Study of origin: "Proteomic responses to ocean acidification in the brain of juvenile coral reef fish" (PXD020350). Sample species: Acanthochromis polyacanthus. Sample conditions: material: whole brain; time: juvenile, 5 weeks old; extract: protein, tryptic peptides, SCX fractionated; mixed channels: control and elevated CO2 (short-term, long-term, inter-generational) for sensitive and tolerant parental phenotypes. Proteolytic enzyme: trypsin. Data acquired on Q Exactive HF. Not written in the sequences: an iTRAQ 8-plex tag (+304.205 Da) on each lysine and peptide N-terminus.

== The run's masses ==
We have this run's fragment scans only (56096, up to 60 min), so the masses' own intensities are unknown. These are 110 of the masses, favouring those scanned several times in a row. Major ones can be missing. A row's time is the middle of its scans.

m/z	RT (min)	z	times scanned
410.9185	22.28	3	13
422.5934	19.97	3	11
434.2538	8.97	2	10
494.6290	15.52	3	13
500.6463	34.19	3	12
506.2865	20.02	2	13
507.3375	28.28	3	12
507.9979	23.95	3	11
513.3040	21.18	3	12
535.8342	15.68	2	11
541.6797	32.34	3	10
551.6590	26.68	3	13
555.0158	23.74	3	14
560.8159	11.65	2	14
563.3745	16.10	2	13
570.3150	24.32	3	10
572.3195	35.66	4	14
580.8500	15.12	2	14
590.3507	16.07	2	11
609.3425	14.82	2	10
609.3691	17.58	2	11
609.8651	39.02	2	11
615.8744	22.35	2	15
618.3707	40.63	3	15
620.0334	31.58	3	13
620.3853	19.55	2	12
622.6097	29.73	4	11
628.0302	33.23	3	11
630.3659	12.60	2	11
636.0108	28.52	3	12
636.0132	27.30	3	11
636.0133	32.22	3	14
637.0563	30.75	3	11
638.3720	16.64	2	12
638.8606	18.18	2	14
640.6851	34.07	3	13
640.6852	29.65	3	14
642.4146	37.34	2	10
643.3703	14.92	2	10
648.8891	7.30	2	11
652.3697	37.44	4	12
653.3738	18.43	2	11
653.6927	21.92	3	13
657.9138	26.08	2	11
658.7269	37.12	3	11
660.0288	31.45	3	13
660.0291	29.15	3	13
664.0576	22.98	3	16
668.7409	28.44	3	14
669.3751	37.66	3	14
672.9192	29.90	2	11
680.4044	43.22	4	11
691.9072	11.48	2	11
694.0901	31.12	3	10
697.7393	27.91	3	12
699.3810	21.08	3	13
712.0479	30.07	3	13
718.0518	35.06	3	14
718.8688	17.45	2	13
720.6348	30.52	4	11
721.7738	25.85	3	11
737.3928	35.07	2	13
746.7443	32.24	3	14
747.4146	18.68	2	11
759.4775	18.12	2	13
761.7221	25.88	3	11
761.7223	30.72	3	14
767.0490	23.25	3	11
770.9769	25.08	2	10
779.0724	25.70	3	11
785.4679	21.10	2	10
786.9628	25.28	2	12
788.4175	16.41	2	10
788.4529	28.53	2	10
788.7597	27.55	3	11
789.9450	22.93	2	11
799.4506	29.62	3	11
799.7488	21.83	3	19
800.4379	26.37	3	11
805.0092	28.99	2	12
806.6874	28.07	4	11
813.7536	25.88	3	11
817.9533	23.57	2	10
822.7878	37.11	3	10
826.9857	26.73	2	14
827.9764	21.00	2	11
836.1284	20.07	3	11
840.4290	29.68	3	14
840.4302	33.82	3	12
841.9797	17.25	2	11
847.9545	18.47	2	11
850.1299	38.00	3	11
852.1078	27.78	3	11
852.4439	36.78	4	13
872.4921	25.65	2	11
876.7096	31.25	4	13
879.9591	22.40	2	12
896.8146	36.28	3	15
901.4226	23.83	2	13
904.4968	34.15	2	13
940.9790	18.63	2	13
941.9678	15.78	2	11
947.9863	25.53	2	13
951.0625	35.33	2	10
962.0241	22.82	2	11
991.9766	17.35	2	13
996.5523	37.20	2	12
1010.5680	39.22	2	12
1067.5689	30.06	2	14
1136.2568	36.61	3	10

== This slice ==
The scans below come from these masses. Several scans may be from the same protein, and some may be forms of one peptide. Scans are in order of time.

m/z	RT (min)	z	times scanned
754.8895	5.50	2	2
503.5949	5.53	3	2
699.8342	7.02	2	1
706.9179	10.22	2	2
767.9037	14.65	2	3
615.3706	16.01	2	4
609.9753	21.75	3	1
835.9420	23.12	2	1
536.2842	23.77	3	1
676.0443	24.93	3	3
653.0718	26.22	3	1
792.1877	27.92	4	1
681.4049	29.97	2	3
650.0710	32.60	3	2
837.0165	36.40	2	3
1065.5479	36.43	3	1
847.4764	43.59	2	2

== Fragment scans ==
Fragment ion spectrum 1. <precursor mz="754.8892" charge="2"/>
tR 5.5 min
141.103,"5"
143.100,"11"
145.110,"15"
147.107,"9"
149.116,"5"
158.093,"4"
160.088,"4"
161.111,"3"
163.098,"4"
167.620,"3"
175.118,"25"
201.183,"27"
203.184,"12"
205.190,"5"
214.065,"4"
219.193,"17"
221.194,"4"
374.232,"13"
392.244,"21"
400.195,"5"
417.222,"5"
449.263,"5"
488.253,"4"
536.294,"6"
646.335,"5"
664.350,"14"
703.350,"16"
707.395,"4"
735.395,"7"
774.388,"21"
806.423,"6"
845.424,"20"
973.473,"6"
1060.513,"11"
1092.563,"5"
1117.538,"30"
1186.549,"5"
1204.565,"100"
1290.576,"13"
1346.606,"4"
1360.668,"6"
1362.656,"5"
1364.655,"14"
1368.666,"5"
Annotated peaks:
* 158.09 = y1-NH3
* 175.12 = y1
* 392.24 = b1
* 400.20 = y4-NH3
* 417.22 = y4
* 449.26 = b2
* 488.25 = y5
* 536.29 = b3
* 646.34 = y7
* 664.35 = b4
* 703.35 = y8
* 707.40 = a5
* 735.40 = b5
* 774.39 = y9
* 806.42 = b6
* 845.42 = y10
* 973.47 = y11
* 1060.51 = y12
* 1092.56 = b10
* 1117.54 = y13
Assignment: SGSQAAGSAAGGQR [99%]
From: ubiquitinyl hydrolase 1 (A0A3Q1F7E8)

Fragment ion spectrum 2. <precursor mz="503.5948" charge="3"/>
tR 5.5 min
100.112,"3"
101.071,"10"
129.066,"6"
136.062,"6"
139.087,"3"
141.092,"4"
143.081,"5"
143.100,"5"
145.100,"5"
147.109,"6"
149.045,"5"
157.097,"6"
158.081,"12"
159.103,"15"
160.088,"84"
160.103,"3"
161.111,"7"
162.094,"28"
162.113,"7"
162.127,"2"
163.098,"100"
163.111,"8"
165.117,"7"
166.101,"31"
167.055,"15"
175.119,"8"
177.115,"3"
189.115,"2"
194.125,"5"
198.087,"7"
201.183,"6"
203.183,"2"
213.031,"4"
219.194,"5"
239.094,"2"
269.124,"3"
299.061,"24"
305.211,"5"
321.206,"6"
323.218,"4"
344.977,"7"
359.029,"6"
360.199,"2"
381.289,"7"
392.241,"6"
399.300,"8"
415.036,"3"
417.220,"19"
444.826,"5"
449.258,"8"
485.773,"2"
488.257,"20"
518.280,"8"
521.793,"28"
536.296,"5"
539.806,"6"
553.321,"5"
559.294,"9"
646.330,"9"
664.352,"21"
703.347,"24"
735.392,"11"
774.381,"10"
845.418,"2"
Same neutral mass as scan 1, in a different charge state and at about the same time. Recurring here: scan 1's b5, y1, y4, y5, y7, y8, y9 and y10.
Annotated peaks:
* 101.07 = Imm-Q
* 175.12 = y1
* 305.21 = intact tag
* 360.20 = y3
* 392.24 = b1
* 417.22 = y4
* 449.26 = b2
* 488.26 = y5
* 518.28 = b3-H2O
* 536.30 = b3
* 559.29 = y6
* 646.33 = y7
* 664.35 = b4
* 703.35 = y8
* 735.39 = b5
* 774.38 = y9
* 845.42 = y10
Assignment: SGSQAAGSAAGGQR [99%]
From: ubiquitinyl hydrolase 1 (A0A3Q1F7E8)

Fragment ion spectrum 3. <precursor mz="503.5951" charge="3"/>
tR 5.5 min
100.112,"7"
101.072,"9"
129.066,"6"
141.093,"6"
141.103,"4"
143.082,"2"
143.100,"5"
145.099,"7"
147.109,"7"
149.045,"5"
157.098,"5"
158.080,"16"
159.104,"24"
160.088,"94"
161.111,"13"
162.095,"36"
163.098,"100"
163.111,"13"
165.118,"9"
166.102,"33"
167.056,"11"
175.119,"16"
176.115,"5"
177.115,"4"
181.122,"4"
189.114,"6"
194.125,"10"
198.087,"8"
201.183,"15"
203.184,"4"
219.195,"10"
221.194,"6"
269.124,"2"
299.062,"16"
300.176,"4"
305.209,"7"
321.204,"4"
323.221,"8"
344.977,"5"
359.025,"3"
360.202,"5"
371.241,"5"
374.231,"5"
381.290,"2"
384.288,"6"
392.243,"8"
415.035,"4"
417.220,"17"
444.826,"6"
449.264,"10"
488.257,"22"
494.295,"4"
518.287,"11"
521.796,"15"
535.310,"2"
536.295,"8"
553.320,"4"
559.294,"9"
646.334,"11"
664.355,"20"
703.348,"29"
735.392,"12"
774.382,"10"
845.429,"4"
The same neutral mass as scan 1, in a different charge state and at about the same time. Recurring here: that scan's b5, y1, y4, y5, y7, y8, y9 and y10.
Annotated peaks:
* 101.07 = Imm-Q
* 175.12 = y1
* 360.20 = y3
* 392.24 = b1
* 417.22 = y4
* 449.26 = b2
* 488.26 = y5
* 518.29 = b3-H2O
* 536.30 = b3
* 559.29 = y6
* 646.33 = y7
* 664.36 = b4
* 703.35 = y8
* 735.39 = b5
* 774.38 = y9
* 845.43 = y10
Assignment: SGSQAAGSAAGGQR [99%]
From: ubiquitinyl hydrolase 1 (A0A3Q1F7E8)

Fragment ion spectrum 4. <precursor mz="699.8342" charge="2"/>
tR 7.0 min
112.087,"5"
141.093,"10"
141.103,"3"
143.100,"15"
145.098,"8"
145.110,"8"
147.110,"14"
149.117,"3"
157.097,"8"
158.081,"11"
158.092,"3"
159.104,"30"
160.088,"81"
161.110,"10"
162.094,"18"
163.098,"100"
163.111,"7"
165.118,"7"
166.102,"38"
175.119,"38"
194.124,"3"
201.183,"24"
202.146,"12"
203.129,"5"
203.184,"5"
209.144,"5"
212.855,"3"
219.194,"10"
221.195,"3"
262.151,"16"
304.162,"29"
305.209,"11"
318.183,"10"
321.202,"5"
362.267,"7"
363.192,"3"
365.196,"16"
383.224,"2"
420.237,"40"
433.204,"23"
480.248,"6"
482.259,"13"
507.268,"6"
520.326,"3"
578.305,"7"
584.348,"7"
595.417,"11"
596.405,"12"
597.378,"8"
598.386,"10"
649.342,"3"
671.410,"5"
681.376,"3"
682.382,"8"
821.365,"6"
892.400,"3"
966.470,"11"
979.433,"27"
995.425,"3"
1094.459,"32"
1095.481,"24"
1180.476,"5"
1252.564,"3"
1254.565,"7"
Annotated peaks:
* 112.09 = Imm-R-NH3
* 158.09 = y1-NH3
* 175.12 = y1
* 304.16 = y2
* 420.24 = b1
* 433.20 = y3
* 507.27 = b2
* 578.31 = b3
* 649.34 = b4
* 821.37 = y7
* 892.40 = y8
* 966.47 = b7
* 979.43 = y9
Assignment: DSAATTDEER [99%]
From: DNA damage-binding protein 1 (A0A3Q1FY25)

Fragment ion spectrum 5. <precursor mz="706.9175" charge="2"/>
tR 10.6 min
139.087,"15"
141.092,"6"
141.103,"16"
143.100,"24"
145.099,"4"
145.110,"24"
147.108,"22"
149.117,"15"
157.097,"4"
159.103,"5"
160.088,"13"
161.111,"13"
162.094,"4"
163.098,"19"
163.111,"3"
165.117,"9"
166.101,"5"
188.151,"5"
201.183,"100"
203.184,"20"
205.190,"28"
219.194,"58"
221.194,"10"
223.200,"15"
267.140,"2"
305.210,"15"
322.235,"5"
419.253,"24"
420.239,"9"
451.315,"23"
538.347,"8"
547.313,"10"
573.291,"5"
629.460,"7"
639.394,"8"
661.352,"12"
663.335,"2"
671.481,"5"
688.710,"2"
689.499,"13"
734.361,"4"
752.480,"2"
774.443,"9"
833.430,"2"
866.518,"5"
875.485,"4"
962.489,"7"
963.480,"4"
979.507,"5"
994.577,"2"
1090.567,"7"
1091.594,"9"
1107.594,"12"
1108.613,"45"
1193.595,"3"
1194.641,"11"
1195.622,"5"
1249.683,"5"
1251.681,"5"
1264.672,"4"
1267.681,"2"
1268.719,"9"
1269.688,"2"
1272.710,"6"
Annotated peaks:
* 305.21 = intact tag
* 419.25 = b1
* 451.32 = y1
* 538.35 = y2
* 547.31 = b2
* 639.39 = y3
* 661.35 = b3
* 752.48 = y4
* 774.44 = b4
* 866.52 = y5
* 875.49 = b5
* 994.58 = y6
Assignment: NQNLTSK [90%]
From: Extended synaptotagmin-like protein 1a (A0A3Q1F5G1)

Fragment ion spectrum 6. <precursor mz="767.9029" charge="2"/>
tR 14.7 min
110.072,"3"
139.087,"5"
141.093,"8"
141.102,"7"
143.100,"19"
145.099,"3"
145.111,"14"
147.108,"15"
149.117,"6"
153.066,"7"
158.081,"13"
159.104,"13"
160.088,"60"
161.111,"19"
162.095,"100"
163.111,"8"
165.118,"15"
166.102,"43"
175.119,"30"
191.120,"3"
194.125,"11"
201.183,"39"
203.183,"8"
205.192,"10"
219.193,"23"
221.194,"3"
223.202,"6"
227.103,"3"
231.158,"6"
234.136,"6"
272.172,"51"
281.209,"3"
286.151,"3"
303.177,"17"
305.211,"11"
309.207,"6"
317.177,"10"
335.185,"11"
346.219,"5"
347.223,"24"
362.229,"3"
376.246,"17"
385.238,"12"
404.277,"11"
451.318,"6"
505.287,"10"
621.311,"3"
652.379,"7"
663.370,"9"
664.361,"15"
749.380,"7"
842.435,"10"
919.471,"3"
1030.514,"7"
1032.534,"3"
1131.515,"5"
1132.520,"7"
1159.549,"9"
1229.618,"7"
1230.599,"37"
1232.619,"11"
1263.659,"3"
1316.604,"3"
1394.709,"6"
Annotated peaks:
* 175.12 = y1
* 286.15 = y2-NH3
* 303.18 = y2
* 305.21 = intact tag
* 376.25 = b1
* 505.29 = b2
* 842.44 = y7
* 919.47 = b6
* 1030.51 = y9
* 1032.53 = b7
* 1159.55 = y10
* 1232.62 = b9
Assignment: AESTPEIAEQR [90%]
From: COP9 signalosome complex subunit 1 (A0A3Q1F155)

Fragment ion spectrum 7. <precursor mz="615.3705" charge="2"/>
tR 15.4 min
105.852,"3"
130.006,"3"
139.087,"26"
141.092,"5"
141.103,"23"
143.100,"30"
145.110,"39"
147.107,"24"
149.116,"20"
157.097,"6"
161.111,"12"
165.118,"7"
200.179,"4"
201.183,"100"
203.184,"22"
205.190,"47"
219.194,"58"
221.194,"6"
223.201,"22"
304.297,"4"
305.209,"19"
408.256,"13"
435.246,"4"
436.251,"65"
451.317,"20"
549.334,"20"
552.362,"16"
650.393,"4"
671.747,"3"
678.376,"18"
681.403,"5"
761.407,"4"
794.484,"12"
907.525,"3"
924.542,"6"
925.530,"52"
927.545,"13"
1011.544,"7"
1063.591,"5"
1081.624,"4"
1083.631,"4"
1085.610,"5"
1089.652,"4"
Annotated peaks: none made
Assignment: none found

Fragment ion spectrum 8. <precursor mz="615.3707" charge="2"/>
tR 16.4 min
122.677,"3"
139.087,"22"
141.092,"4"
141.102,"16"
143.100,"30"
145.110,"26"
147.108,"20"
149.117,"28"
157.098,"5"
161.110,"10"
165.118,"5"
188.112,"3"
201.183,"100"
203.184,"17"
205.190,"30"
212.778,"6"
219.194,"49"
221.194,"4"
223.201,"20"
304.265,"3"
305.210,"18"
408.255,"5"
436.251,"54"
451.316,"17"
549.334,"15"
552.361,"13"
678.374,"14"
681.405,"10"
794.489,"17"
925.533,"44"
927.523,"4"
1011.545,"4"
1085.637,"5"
Annotated peaks: none made
Assignment: no reliable match

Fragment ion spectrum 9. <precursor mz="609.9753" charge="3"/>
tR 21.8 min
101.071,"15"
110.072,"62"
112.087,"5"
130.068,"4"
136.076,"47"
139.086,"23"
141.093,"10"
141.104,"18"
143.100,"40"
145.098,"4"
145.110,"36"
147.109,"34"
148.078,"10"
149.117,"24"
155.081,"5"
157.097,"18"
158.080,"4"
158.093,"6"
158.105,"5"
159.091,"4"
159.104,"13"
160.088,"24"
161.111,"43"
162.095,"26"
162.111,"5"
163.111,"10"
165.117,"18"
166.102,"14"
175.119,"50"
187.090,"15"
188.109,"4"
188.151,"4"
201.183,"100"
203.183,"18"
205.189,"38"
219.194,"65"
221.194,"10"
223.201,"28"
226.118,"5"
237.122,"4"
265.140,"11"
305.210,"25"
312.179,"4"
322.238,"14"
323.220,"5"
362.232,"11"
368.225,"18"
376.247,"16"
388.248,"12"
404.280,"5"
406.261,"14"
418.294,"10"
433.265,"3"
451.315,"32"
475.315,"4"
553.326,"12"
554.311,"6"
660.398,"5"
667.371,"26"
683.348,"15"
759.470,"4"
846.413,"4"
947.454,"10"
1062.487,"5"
Annotated peaks:
* 110.07 = Imm-H
* 112.09 = Imm-R-NH3
* 136.08 = Imm-Y
* 148.08 = y2-NH3(2+)
* 158.09 = y1-NH3
* 175.12 = y1
* 312.18 = y2
* 406.26 = b1
* 553.33 = b2
* 554.31 = y4
* 667.37 = b3
* 683.35 = y5
* 846.41 = y6
* 947.45 = y7
* 1062.49 = y8
Assignment: TFNVDTYEEIHR [99%]
From: COP9 signalosome complex subunit 1 (A0A3Q1F155)

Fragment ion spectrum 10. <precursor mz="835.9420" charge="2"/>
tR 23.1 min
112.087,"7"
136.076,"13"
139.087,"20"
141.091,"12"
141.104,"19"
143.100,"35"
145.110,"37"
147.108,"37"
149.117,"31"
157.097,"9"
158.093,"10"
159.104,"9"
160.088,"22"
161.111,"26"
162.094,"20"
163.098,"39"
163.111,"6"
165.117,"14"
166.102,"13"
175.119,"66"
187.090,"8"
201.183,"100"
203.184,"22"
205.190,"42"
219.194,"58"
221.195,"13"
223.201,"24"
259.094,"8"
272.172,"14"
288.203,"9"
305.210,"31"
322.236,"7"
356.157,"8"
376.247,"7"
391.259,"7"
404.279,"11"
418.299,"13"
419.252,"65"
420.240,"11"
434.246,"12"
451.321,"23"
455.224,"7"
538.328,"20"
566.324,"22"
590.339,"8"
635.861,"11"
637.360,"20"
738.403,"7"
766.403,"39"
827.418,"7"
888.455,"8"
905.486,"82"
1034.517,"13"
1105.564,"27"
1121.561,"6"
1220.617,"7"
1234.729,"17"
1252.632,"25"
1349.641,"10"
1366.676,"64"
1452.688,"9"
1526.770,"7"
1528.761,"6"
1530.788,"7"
Annotated peaks:
* 112.09 = Imm-R-NH3
* 136.08 = Imm-Y
* 158.09 = y1-NH3
* 175.12 = y1
* 288.20 = y2
* 305.21 = intact tag
* 356.16 = PGSN internal
* 391.26 = a1
* 419.25 = b1
* 455.22 = PGSNV internal
* 538.33 = a2
* 566.32 = b2
* 637.36 = b3
* 738.40 = a4
* 766.40 = b4
* 888.46 = y8-NH3
* 905.49 = y8
* 1034.52 = y9
* 1105.56 = y10
* 1121.56 = b8
* 1220.62 = b9
* 1252.63 = y11
Assignment: NFAEPGSNVYLR [99%]
From: Glycogen debranching enzyme (A0A3Q1EUD0)

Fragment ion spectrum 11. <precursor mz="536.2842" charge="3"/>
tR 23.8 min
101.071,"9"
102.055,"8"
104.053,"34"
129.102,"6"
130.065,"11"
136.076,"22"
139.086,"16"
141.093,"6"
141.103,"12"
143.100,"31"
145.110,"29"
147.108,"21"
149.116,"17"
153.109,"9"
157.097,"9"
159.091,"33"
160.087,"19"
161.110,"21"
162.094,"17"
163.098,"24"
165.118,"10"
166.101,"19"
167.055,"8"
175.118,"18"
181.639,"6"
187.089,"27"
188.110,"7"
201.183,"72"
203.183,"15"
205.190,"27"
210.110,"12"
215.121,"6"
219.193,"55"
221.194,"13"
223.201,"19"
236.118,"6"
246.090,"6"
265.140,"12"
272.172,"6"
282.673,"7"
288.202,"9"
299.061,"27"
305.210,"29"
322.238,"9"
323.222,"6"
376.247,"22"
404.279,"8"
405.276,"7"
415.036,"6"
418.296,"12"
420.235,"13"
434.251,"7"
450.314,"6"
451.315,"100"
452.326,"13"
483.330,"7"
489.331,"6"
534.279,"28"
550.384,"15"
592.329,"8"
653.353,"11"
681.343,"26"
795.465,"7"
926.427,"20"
Annotated peaks:
* 104.05 = Imm-M
* 246.09 = MGG internal
* 305.21 = intact tag
* 420.24 = b1
* 451.32 = y1
* 534.28 = b2
* 550.38 = y2
* 653.35 = a3
* 681.34 = b3
* 795.47 = y5
* 926.43 = b6
Assignment: DNFMGGMVK [90%]
From: Extended synaptotagmin-like protein 1a (A0A3Q1F5G1)

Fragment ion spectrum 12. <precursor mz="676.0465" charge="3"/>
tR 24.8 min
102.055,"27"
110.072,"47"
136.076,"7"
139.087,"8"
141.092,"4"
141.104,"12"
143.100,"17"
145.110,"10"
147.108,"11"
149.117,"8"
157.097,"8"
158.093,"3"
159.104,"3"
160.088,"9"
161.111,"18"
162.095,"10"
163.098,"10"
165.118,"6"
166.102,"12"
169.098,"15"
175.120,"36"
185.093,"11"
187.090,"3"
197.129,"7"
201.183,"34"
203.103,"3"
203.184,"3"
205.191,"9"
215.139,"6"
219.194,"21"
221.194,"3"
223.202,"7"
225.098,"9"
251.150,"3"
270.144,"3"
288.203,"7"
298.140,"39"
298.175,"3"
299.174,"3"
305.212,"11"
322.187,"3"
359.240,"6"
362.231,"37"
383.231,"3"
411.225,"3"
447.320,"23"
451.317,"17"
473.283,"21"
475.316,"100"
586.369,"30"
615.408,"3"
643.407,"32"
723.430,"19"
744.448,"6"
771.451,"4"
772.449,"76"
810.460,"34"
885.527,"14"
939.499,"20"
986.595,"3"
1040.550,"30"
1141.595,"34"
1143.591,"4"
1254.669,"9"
Annotated peaks:
* 102.06 = Imm-E
* 110.07 = Imm-H
* 141.10 = PA-CO internal
* 158.09 = y1-NH3
* 169.10 = PA internal
* 175.12 = y1
* 185.09 = TT-H2O internal
* 197.13 = IT-H2O internal
* 203.10 = TT internal
* 215.14 = IT internal
* 225.10 = SH internal
* 251.15 = HL internal
* 288.20 = y2
* 298.14 = PAE internal
* 299.17 = LNA internal
* 305.21 = intact tag
* 359.24 = y3
* 362.23 = b1
* 411.23 = LPAE internal
* 447.32 = a2
* 473.28 = y4
* 475.32 = b2
* 586.37 = y5
* 615.41 = a4
* 643.41 = b4
* 723.43 = y6
* 772.45 = b5
* 810.46 = y7
* 885.53 = b6
* 939.50 = y8
* 986.60 = b7
* 1040.55 = y9
* 1141.60 = y10
* 1254.67 = y11
Assignment: GLPAEITTESHLNAIR [99%]
From: Glycogen debranching enzyme (A0A3Q1EUD0)

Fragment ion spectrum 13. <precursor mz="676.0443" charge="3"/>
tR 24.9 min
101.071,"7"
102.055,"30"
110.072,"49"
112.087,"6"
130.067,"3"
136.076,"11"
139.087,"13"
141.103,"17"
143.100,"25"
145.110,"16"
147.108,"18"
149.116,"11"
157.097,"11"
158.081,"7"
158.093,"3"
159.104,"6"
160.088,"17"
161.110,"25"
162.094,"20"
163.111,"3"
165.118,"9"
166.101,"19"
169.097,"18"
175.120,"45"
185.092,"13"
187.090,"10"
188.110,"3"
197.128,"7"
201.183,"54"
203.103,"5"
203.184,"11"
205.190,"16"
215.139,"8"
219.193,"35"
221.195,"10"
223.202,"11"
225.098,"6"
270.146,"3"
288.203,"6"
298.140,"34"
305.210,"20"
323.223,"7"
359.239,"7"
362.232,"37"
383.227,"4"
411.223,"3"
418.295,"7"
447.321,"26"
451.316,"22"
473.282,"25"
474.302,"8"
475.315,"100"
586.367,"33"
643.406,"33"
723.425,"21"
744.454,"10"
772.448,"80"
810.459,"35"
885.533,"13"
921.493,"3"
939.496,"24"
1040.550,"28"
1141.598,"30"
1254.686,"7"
Same precursor as scan 12 and at about the same time. The peaks in common include scan 12's y4, y5, y6, y7, y8, y9, y10 and y11.
Annotated peaks:
* 102.06 = Imm-E
* 110.07 = Imm-H
* 112.09 = Imm-R-NH3
* 141.10 = PA-CO internal
* 158.09 = y1-NH3
* 169.10 = PA internal
* 175.12 = y1
* 185.09 = TT-H2O internal
* 197.13 = IT-H2O internal
* 203.10 = TT internal
* 215.14 = IT internal
* 225.10 = SH internal
* 288.20 = y2
* 298.14 = PAE internal
* 305.21 = intact tag
* 359.24 = y3
* 362.23 = b1
* 411.22 = LPAE internal
* 447.32 = a2
* 473.28 = y4
* 475.32 = b2
* 586.37 = y5
* 643.41 = b4
* 723.43 = y6
* 744.45 = a5
* 772.45 = b5
* 810.46 = y7
* 885.53 = b6
* 921.49 = y8-H2O
* 939.50 = y8
* 1040.55 = y9
* 1141.60 = y10
* 1254.69 = y11
Assignment: GLPAEITTESHLNAIR [99%]
From: Glycogen debranching enzyme (A0A3Q1EUD0)

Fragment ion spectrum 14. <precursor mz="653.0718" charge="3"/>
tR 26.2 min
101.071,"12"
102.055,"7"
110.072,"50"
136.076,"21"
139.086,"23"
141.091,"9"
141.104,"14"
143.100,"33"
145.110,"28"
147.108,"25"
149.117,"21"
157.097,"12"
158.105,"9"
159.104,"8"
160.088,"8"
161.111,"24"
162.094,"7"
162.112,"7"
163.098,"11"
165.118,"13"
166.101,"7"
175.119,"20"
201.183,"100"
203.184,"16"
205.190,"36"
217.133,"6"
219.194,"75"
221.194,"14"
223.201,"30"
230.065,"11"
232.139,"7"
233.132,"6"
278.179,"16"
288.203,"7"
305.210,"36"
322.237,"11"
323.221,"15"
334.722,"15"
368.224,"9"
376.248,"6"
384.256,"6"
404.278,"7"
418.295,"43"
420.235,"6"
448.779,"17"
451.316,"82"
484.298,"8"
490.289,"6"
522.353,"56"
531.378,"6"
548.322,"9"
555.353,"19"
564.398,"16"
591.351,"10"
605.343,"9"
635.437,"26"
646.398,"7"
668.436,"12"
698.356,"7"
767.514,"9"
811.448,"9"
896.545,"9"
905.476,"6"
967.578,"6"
Annotated peaks:
* 101.07 = Imm-Q
* 102.06 = Imm-E
* 110.07 = Imm-H
* 278.18 = b2(2+)
* 305.21 = intact tag
* 334.72 = b3(2+)
* 384.26 = b4(2+)
* 418.30 = b1
* 448.78 = b5(2+)
* 451.32 = y1
* 484.30 = b6(2+)
* 522.35 = y2
* 548.32 = b7(2+)
* 555.35 = b2
* 605.34 = b8(2+)
* 635.44 = y3
* 668.44 = b3
* 896.55 = b5
* 967.58 = b6
Assignment: IHLVEAQNLIAK [99%]
From: Extended synaptotagmin-like protein 1a (A0A3Q1F5G1)

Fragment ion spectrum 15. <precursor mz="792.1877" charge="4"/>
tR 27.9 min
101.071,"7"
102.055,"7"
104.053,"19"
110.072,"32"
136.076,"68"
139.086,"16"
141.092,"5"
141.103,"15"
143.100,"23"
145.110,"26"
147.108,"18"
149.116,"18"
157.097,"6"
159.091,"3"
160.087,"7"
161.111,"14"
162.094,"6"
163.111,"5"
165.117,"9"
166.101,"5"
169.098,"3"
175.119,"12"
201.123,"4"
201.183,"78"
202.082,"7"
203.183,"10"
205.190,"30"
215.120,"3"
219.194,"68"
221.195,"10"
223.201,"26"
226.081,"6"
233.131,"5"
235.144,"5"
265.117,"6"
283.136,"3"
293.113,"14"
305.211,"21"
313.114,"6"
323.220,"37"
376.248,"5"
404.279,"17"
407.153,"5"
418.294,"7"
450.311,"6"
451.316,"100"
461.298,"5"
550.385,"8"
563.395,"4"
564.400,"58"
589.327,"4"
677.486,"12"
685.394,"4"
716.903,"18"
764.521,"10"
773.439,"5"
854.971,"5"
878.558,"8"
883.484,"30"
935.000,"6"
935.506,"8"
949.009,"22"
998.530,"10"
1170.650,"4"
Annotated peaks: none made
Assignment: unknown

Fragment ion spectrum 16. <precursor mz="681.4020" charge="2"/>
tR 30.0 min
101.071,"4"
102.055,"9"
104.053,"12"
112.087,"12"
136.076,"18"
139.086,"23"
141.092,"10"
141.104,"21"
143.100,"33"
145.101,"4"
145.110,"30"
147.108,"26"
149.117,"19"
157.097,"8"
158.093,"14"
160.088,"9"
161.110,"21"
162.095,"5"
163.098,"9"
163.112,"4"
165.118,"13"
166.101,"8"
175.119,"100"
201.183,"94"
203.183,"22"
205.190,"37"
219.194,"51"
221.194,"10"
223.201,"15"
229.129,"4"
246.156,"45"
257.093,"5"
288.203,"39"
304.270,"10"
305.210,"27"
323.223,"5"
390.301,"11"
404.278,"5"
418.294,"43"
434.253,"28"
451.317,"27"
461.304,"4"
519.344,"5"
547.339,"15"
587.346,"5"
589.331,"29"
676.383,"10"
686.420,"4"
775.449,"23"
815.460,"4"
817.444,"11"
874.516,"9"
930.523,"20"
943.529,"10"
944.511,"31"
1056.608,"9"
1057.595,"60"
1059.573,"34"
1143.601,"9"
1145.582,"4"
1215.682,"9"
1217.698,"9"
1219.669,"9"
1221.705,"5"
Annotated peaks:
* 102.06 = Imm-E
* 112.09 = Imm-R-NH3
* 158.09 = y1-NH3
* 175.12 = y1
* 229.13 = y2-NH3
* 246.16 = y2
* 305.21 = intact tag
* 390.30 = a1
* 418.29 = b1
* 519.34 = a2
* 547.34 = b2
* 587.35 = y5
* 676.38 = b3
* 686.42 = y6
* 775.45 = b4
* 815.46 = y7
* 874.52 = b5
* 944.51 = y8
Assignment: IEEVVLEAR [99%]
From: Glycogen debranching enzyme (A0A3Q1EUD0)

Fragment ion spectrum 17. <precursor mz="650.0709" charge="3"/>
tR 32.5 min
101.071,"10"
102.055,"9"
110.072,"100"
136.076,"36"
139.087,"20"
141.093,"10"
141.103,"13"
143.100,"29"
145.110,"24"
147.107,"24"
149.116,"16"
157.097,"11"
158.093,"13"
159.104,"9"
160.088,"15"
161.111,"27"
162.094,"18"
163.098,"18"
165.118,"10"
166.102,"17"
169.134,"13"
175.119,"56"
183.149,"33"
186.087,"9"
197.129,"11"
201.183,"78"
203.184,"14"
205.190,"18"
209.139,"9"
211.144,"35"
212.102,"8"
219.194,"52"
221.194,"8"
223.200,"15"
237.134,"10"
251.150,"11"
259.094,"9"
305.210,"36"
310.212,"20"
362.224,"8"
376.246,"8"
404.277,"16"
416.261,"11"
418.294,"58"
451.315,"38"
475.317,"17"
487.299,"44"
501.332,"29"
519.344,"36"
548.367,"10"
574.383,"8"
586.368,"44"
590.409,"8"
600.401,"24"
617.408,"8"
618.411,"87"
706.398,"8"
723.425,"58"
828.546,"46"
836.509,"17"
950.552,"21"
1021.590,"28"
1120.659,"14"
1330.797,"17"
Annotated peaks:
* 101.07 = Imm-Q
* 110.07 = Imm-H
* 158.09 = y1-NH3
* 169.13 = VP-CO internal
* 175.12 = y1
* 183.15 = PL-CO internal
* 186.09 = AN internal
* 197.13 = VP internal
* 209.14 = HV-CO internal
* 211.14 = PL internal
* 237.13 = HV internal
* 251.15 = LH internal
* 305.21 = intact tag
* 310.21 = VPL internal
* 416.26 = y3
* 418.29 = b1
* 487.30 = y4
* 501.33 = b2-H2O
* 519.34 = b2
* 586.37 = y5
* 600.40 = b3-H2O
* 618.41 = b3
* 706.40 = y6-NH3
* 723.43 = y6
* 828.55 = b5
* 836.51 = y7
* 950.55 = y8
* 1021.59 = y9
* 1120.66 = y10
* 1330.80 = y12
Assignment: LTVPLVANLHVAQLR [99%]
From: Extended synaptotagmin-like protein 1a (A0A3Q1F5G1)

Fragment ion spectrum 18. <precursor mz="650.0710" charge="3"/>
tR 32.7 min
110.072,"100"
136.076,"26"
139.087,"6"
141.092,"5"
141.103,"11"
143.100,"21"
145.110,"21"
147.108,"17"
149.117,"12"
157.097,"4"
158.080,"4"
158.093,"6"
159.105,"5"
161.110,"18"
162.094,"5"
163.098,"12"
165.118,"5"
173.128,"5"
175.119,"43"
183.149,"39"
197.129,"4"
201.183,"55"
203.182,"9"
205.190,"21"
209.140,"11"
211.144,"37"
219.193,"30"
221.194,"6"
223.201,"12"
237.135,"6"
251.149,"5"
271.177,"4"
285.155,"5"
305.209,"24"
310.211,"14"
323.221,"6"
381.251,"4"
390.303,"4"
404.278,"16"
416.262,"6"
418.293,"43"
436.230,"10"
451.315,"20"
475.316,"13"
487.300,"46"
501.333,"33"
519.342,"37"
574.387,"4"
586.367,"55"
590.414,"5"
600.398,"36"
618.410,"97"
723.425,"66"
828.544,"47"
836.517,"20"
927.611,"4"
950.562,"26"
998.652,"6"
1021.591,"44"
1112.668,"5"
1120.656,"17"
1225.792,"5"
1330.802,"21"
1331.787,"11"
Same precursor as scan 17 and at about the same time. The peaks in common include scan 17's y4, y5, y6, y7, y8, y9, y10 and y12.
Annotated peaks:
* 110.07 = Imm-H
* 158.09 = y1-NH3
* 175.12 = y1
* 183.15 = PL-CO internal
* 197.13 = VP internal
* 209.14 = HV-CO internal
* 211.14 = PL internal
* 237.14 = HV internal
* 251.15 = LH internal
* 271.18 = y2-NH3
* 285.16 = VAN internal
* 310.21 = VPL internal
* 381.25 = PLVA internal
* 390.30 = a1
* 416.26 = y3
* 418.29 = b1
* 436.23 = ANLH internal
* 487.30 = y4
* 501.33 = b2-H2O
* 519.34 = b2
* 586.37 = y5
* 590.41 = a3
* 600.40 = b3-H2O
* 618.41 = b3
* 723.43 = y6
* 828.54 = b5
* 836.52 = y7
* 927.61 = b6
* 950.56 = y8
* 998.65 = b7
* 1021.59 = y9
* 1120.66 = y10
* 1225.79 = b9
* 1330.80 = y12
Assignment: LTVPLVANLHVAQLR [99%]
From: Extended synaptotagmin-like protein 1a (A0A3Q1F5G1)

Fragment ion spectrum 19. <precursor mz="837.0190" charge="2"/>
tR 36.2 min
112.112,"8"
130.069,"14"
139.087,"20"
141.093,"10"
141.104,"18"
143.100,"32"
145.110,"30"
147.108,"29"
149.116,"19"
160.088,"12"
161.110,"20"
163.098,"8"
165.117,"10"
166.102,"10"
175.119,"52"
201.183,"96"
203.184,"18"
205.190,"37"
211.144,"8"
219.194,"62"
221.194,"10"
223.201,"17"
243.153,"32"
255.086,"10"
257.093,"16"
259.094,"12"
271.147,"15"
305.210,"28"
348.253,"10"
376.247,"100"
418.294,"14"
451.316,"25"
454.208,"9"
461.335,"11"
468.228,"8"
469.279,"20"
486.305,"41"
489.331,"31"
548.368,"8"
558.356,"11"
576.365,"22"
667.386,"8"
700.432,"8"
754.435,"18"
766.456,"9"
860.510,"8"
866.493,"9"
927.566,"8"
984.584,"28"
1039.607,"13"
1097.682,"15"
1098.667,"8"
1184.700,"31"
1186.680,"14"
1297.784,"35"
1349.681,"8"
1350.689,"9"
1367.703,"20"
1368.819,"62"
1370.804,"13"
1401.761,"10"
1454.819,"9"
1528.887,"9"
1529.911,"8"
Annotated peaks:
* 175.12 = y1
* 305.21 = intact tag
* 348.25 = a1
* 376.25 = b1
* 461.34 = a2
* 469.28 = y4-NH3
* 486.31 = y4
* 489.33 = b2
* 548.37 = a3
* 558.36 = b3-H2O
* 576.37 = b3
* 700.43 = y6
* 860.51 = b6
* 927.57 = y8
* 984.58 = y9
* 1097.68 = y10
* 1184.70 = y11
* 1297.78 = y12
Assignment: ALSLGNLTIPLTR [99%]
From: Extended synaptotagmin-like protein 1a (A0A3Q1F5G1)

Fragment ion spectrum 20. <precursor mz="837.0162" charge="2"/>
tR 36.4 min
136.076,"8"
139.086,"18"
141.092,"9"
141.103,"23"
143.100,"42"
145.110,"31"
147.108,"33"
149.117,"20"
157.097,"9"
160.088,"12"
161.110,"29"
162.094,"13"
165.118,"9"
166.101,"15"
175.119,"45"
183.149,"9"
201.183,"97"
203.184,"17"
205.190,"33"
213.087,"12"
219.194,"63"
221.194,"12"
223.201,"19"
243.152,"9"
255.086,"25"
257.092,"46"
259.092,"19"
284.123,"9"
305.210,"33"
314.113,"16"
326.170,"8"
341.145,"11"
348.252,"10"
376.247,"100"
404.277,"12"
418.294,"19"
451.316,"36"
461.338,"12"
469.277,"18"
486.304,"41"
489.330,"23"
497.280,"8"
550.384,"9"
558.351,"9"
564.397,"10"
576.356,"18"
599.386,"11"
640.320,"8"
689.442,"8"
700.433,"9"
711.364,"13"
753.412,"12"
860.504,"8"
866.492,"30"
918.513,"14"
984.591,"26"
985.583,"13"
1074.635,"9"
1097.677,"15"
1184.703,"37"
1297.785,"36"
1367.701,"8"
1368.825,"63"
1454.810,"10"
Same precursor as scan 19 and at about the same time. Shared peaks include scan 19's b6, y1, y4, y6, y9, y10, y11 and y12.
Annotated peaks:
* 175.12 = y1
* 305.21 = intact tag
* 348.25 = a1
* 376.25 = b1
* 461.34 = a2
* 469.28 = y4-NH3
* 486.30 = y4
* 489.33 = b2
* 558.35 = b3-H2O
* 576.36 = b3
* 599.39 = y5
* 689.44 = b4
* 700.43 = y6
* 860.50 = b6
* 984.59 = y9
* 1074.64 = b8
* 1097.68 = y10
* 1184.70 = y11
* 1297.79 = y12
Assignment: ALSLGNLTIPLTR [99%]
From: Extended synaptotagmin-like protein 1a (A0A3Q1F5G1)

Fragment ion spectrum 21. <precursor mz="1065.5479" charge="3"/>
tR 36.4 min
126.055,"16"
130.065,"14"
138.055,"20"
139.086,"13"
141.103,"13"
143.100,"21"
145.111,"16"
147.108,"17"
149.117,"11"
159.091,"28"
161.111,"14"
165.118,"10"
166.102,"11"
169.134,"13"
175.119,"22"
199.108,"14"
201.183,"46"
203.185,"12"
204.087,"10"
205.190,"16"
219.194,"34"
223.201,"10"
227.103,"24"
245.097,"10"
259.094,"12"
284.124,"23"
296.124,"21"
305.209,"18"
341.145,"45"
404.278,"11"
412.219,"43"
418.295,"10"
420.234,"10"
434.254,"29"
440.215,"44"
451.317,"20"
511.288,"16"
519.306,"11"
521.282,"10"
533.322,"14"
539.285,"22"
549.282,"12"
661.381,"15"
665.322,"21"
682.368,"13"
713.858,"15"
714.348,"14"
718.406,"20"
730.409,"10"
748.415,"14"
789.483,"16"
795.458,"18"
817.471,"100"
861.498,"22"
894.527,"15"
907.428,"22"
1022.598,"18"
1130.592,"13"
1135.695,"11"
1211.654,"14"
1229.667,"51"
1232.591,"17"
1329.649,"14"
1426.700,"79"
Annotated peaks:
* 159.09 = Imm-W
* 175.12 = y1
* 284.12 = PEG internal
* 341.15 = PEGG internal
* 434.25 = b1
* 440.22 = PEGGV internal
* 533.32 = b2
* 539.29 = PEGGVV internal
* 661.38 = b3
* 665.32 = y12(2+)
* 713.86 = y13(2+)
* 718.41 = b4
* 817.47 = b5
* 907.43 = y8
* 1130.59 = b8
* 1211.65 = b9-H2O
* 1229.67 = b9
* 1232.59 = y11
* 1329.65 = y12
* 1426.70 = y13
Assignment: EVQGVPDTVPEGGVVPPPLDSAWAESTR as its M+1 isotope [90%]
From: COP9 signalosome complex subunit 1 (A0A3Q1F155)

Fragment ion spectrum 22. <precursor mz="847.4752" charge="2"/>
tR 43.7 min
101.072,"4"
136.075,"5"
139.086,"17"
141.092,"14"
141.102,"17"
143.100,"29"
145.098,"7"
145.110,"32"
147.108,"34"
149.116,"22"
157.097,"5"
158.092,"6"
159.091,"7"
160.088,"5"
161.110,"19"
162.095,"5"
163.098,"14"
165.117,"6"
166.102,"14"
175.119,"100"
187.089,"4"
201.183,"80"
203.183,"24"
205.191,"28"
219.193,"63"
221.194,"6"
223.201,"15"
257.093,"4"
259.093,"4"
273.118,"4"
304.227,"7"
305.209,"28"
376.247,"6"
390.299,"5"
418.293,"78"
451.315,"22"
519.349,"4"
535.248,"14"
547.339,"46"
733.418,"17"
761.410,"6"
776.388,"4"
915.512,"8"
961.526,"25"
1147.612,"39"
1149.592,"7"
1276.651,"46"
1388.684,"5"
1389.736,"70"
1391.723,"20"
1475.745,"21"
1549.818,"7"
Annotated peaks:
* 158.09 = y1-NH3
* 159.09 = Imm-W
* 175.12 = y1
* 273.12 = y2-NH3
* 390.30 = a1
* 418.29 = b1
* 519.35 = a2
* 535.25 = y5
* 547.34 = b2
* 733.42 = b3
* 761.41 = y7
* 915.51 = b5-H2O
* 961.53 = y9
* 1147.61 = y10
* 1276.65 = y11
Assignment: LEWLSLLSSADR [99%]
From: Extended synaptotagmin-like protein 1a (A0A3Q1F5G1)

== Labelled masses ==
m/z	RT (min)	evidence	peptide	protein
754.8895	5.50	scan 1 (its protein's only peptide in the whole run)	SGSQAAGSAAGGQR	ubiquitinyl hydrolase 1 (A0A3Q1F7E8) (rests on one peptide)
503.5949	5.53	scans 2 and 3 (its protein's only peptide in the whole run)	SGSQAAGSAAGGQR	ubiquitinyl hydrolase 1 (A0A3Q1F7E8) (rests on one peptide)
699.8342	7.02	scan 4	DSAATTDEER	DNA damage-binding protein 1 (A0A3Q1FY25)
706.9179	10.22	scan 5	NQNLTSK	Extended synaptotagmin-like protein 1a (A0A3Q1F5G1)
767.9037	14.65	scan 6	AESTPEIAEQR	COP9 signalosome complex subunit 1 (A0A3Q1F155)
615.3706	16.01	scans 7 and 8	unknown	-
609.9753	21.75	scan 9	TFNVDTYEEIHR	COP9 signalosome complex subunit 1 (A0A3Q1F155)
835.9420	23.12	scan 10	NFAEPGSNVYLR	Glycogen debranching enzyme (A0A3Q1EUD0)
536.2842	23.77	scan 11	DNFMGGMVK	Extended synaptotagmin-like protein 1a (A0A3Q1F5G1)
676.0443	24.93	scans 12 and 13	GLPAEITTESHLNAIR	Glycogen debranching enzyme (A0A3Q1EUD0)
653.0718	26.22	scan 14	IHLVEAQNLIAK	Extended synaptotagmin-like protein 1a (A0A3Q1F5G1)
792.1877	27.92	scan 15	unknown	-
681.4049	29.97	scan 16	IEEVVLEAR	Glycogen debranching enzyme (A0A3Q1EUD0)
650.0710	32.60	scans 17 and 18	LTVPLVANLHVAQLR	Extended synaptotagmin-like protein 1a (A0A3Q1F5G1)
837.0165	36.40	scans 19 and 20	ALSLGNLTIPLTR	Extended synaptotagmin-like protein 1a (A0A3Q1F5G1)
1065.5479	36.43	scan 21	EVQGVPDTVPEGGVVPPPLDSAWAESTR as its M+1 isotope	COP9 signalosome complex subunit 1 (A0A3Q1F155)
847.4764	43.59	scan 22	LEWLSLLSSADR	Extended synaptotagmin-like protein 1a (A0A3Q1F5G1)

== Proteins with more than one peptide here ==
- Scans 5, 11, 14, 17, 18, 19, 20 and 22: 6 peptides of Extended synaptotagmin-like protein 1a (A0A3Q1F5G1). These scans cover residues 285-299, 406-417, 422-428, 510-522 and 619-639 of its 850 residues.
- Scans 6, 9 and 21: 3 peptides of COP9 signalosome complex subunit 1 (A0A3Q1F155). These scans cover residues 85-96, 104-131 and 221-231 of its 481 residues.
- Scans 10, 12, 13 and 16: 3 peptides of Glycogen debranching enzyme (A0A3Q1EUD0). These scans cover residues 273-288, 474-485 and 776-784 of its 1536 residues.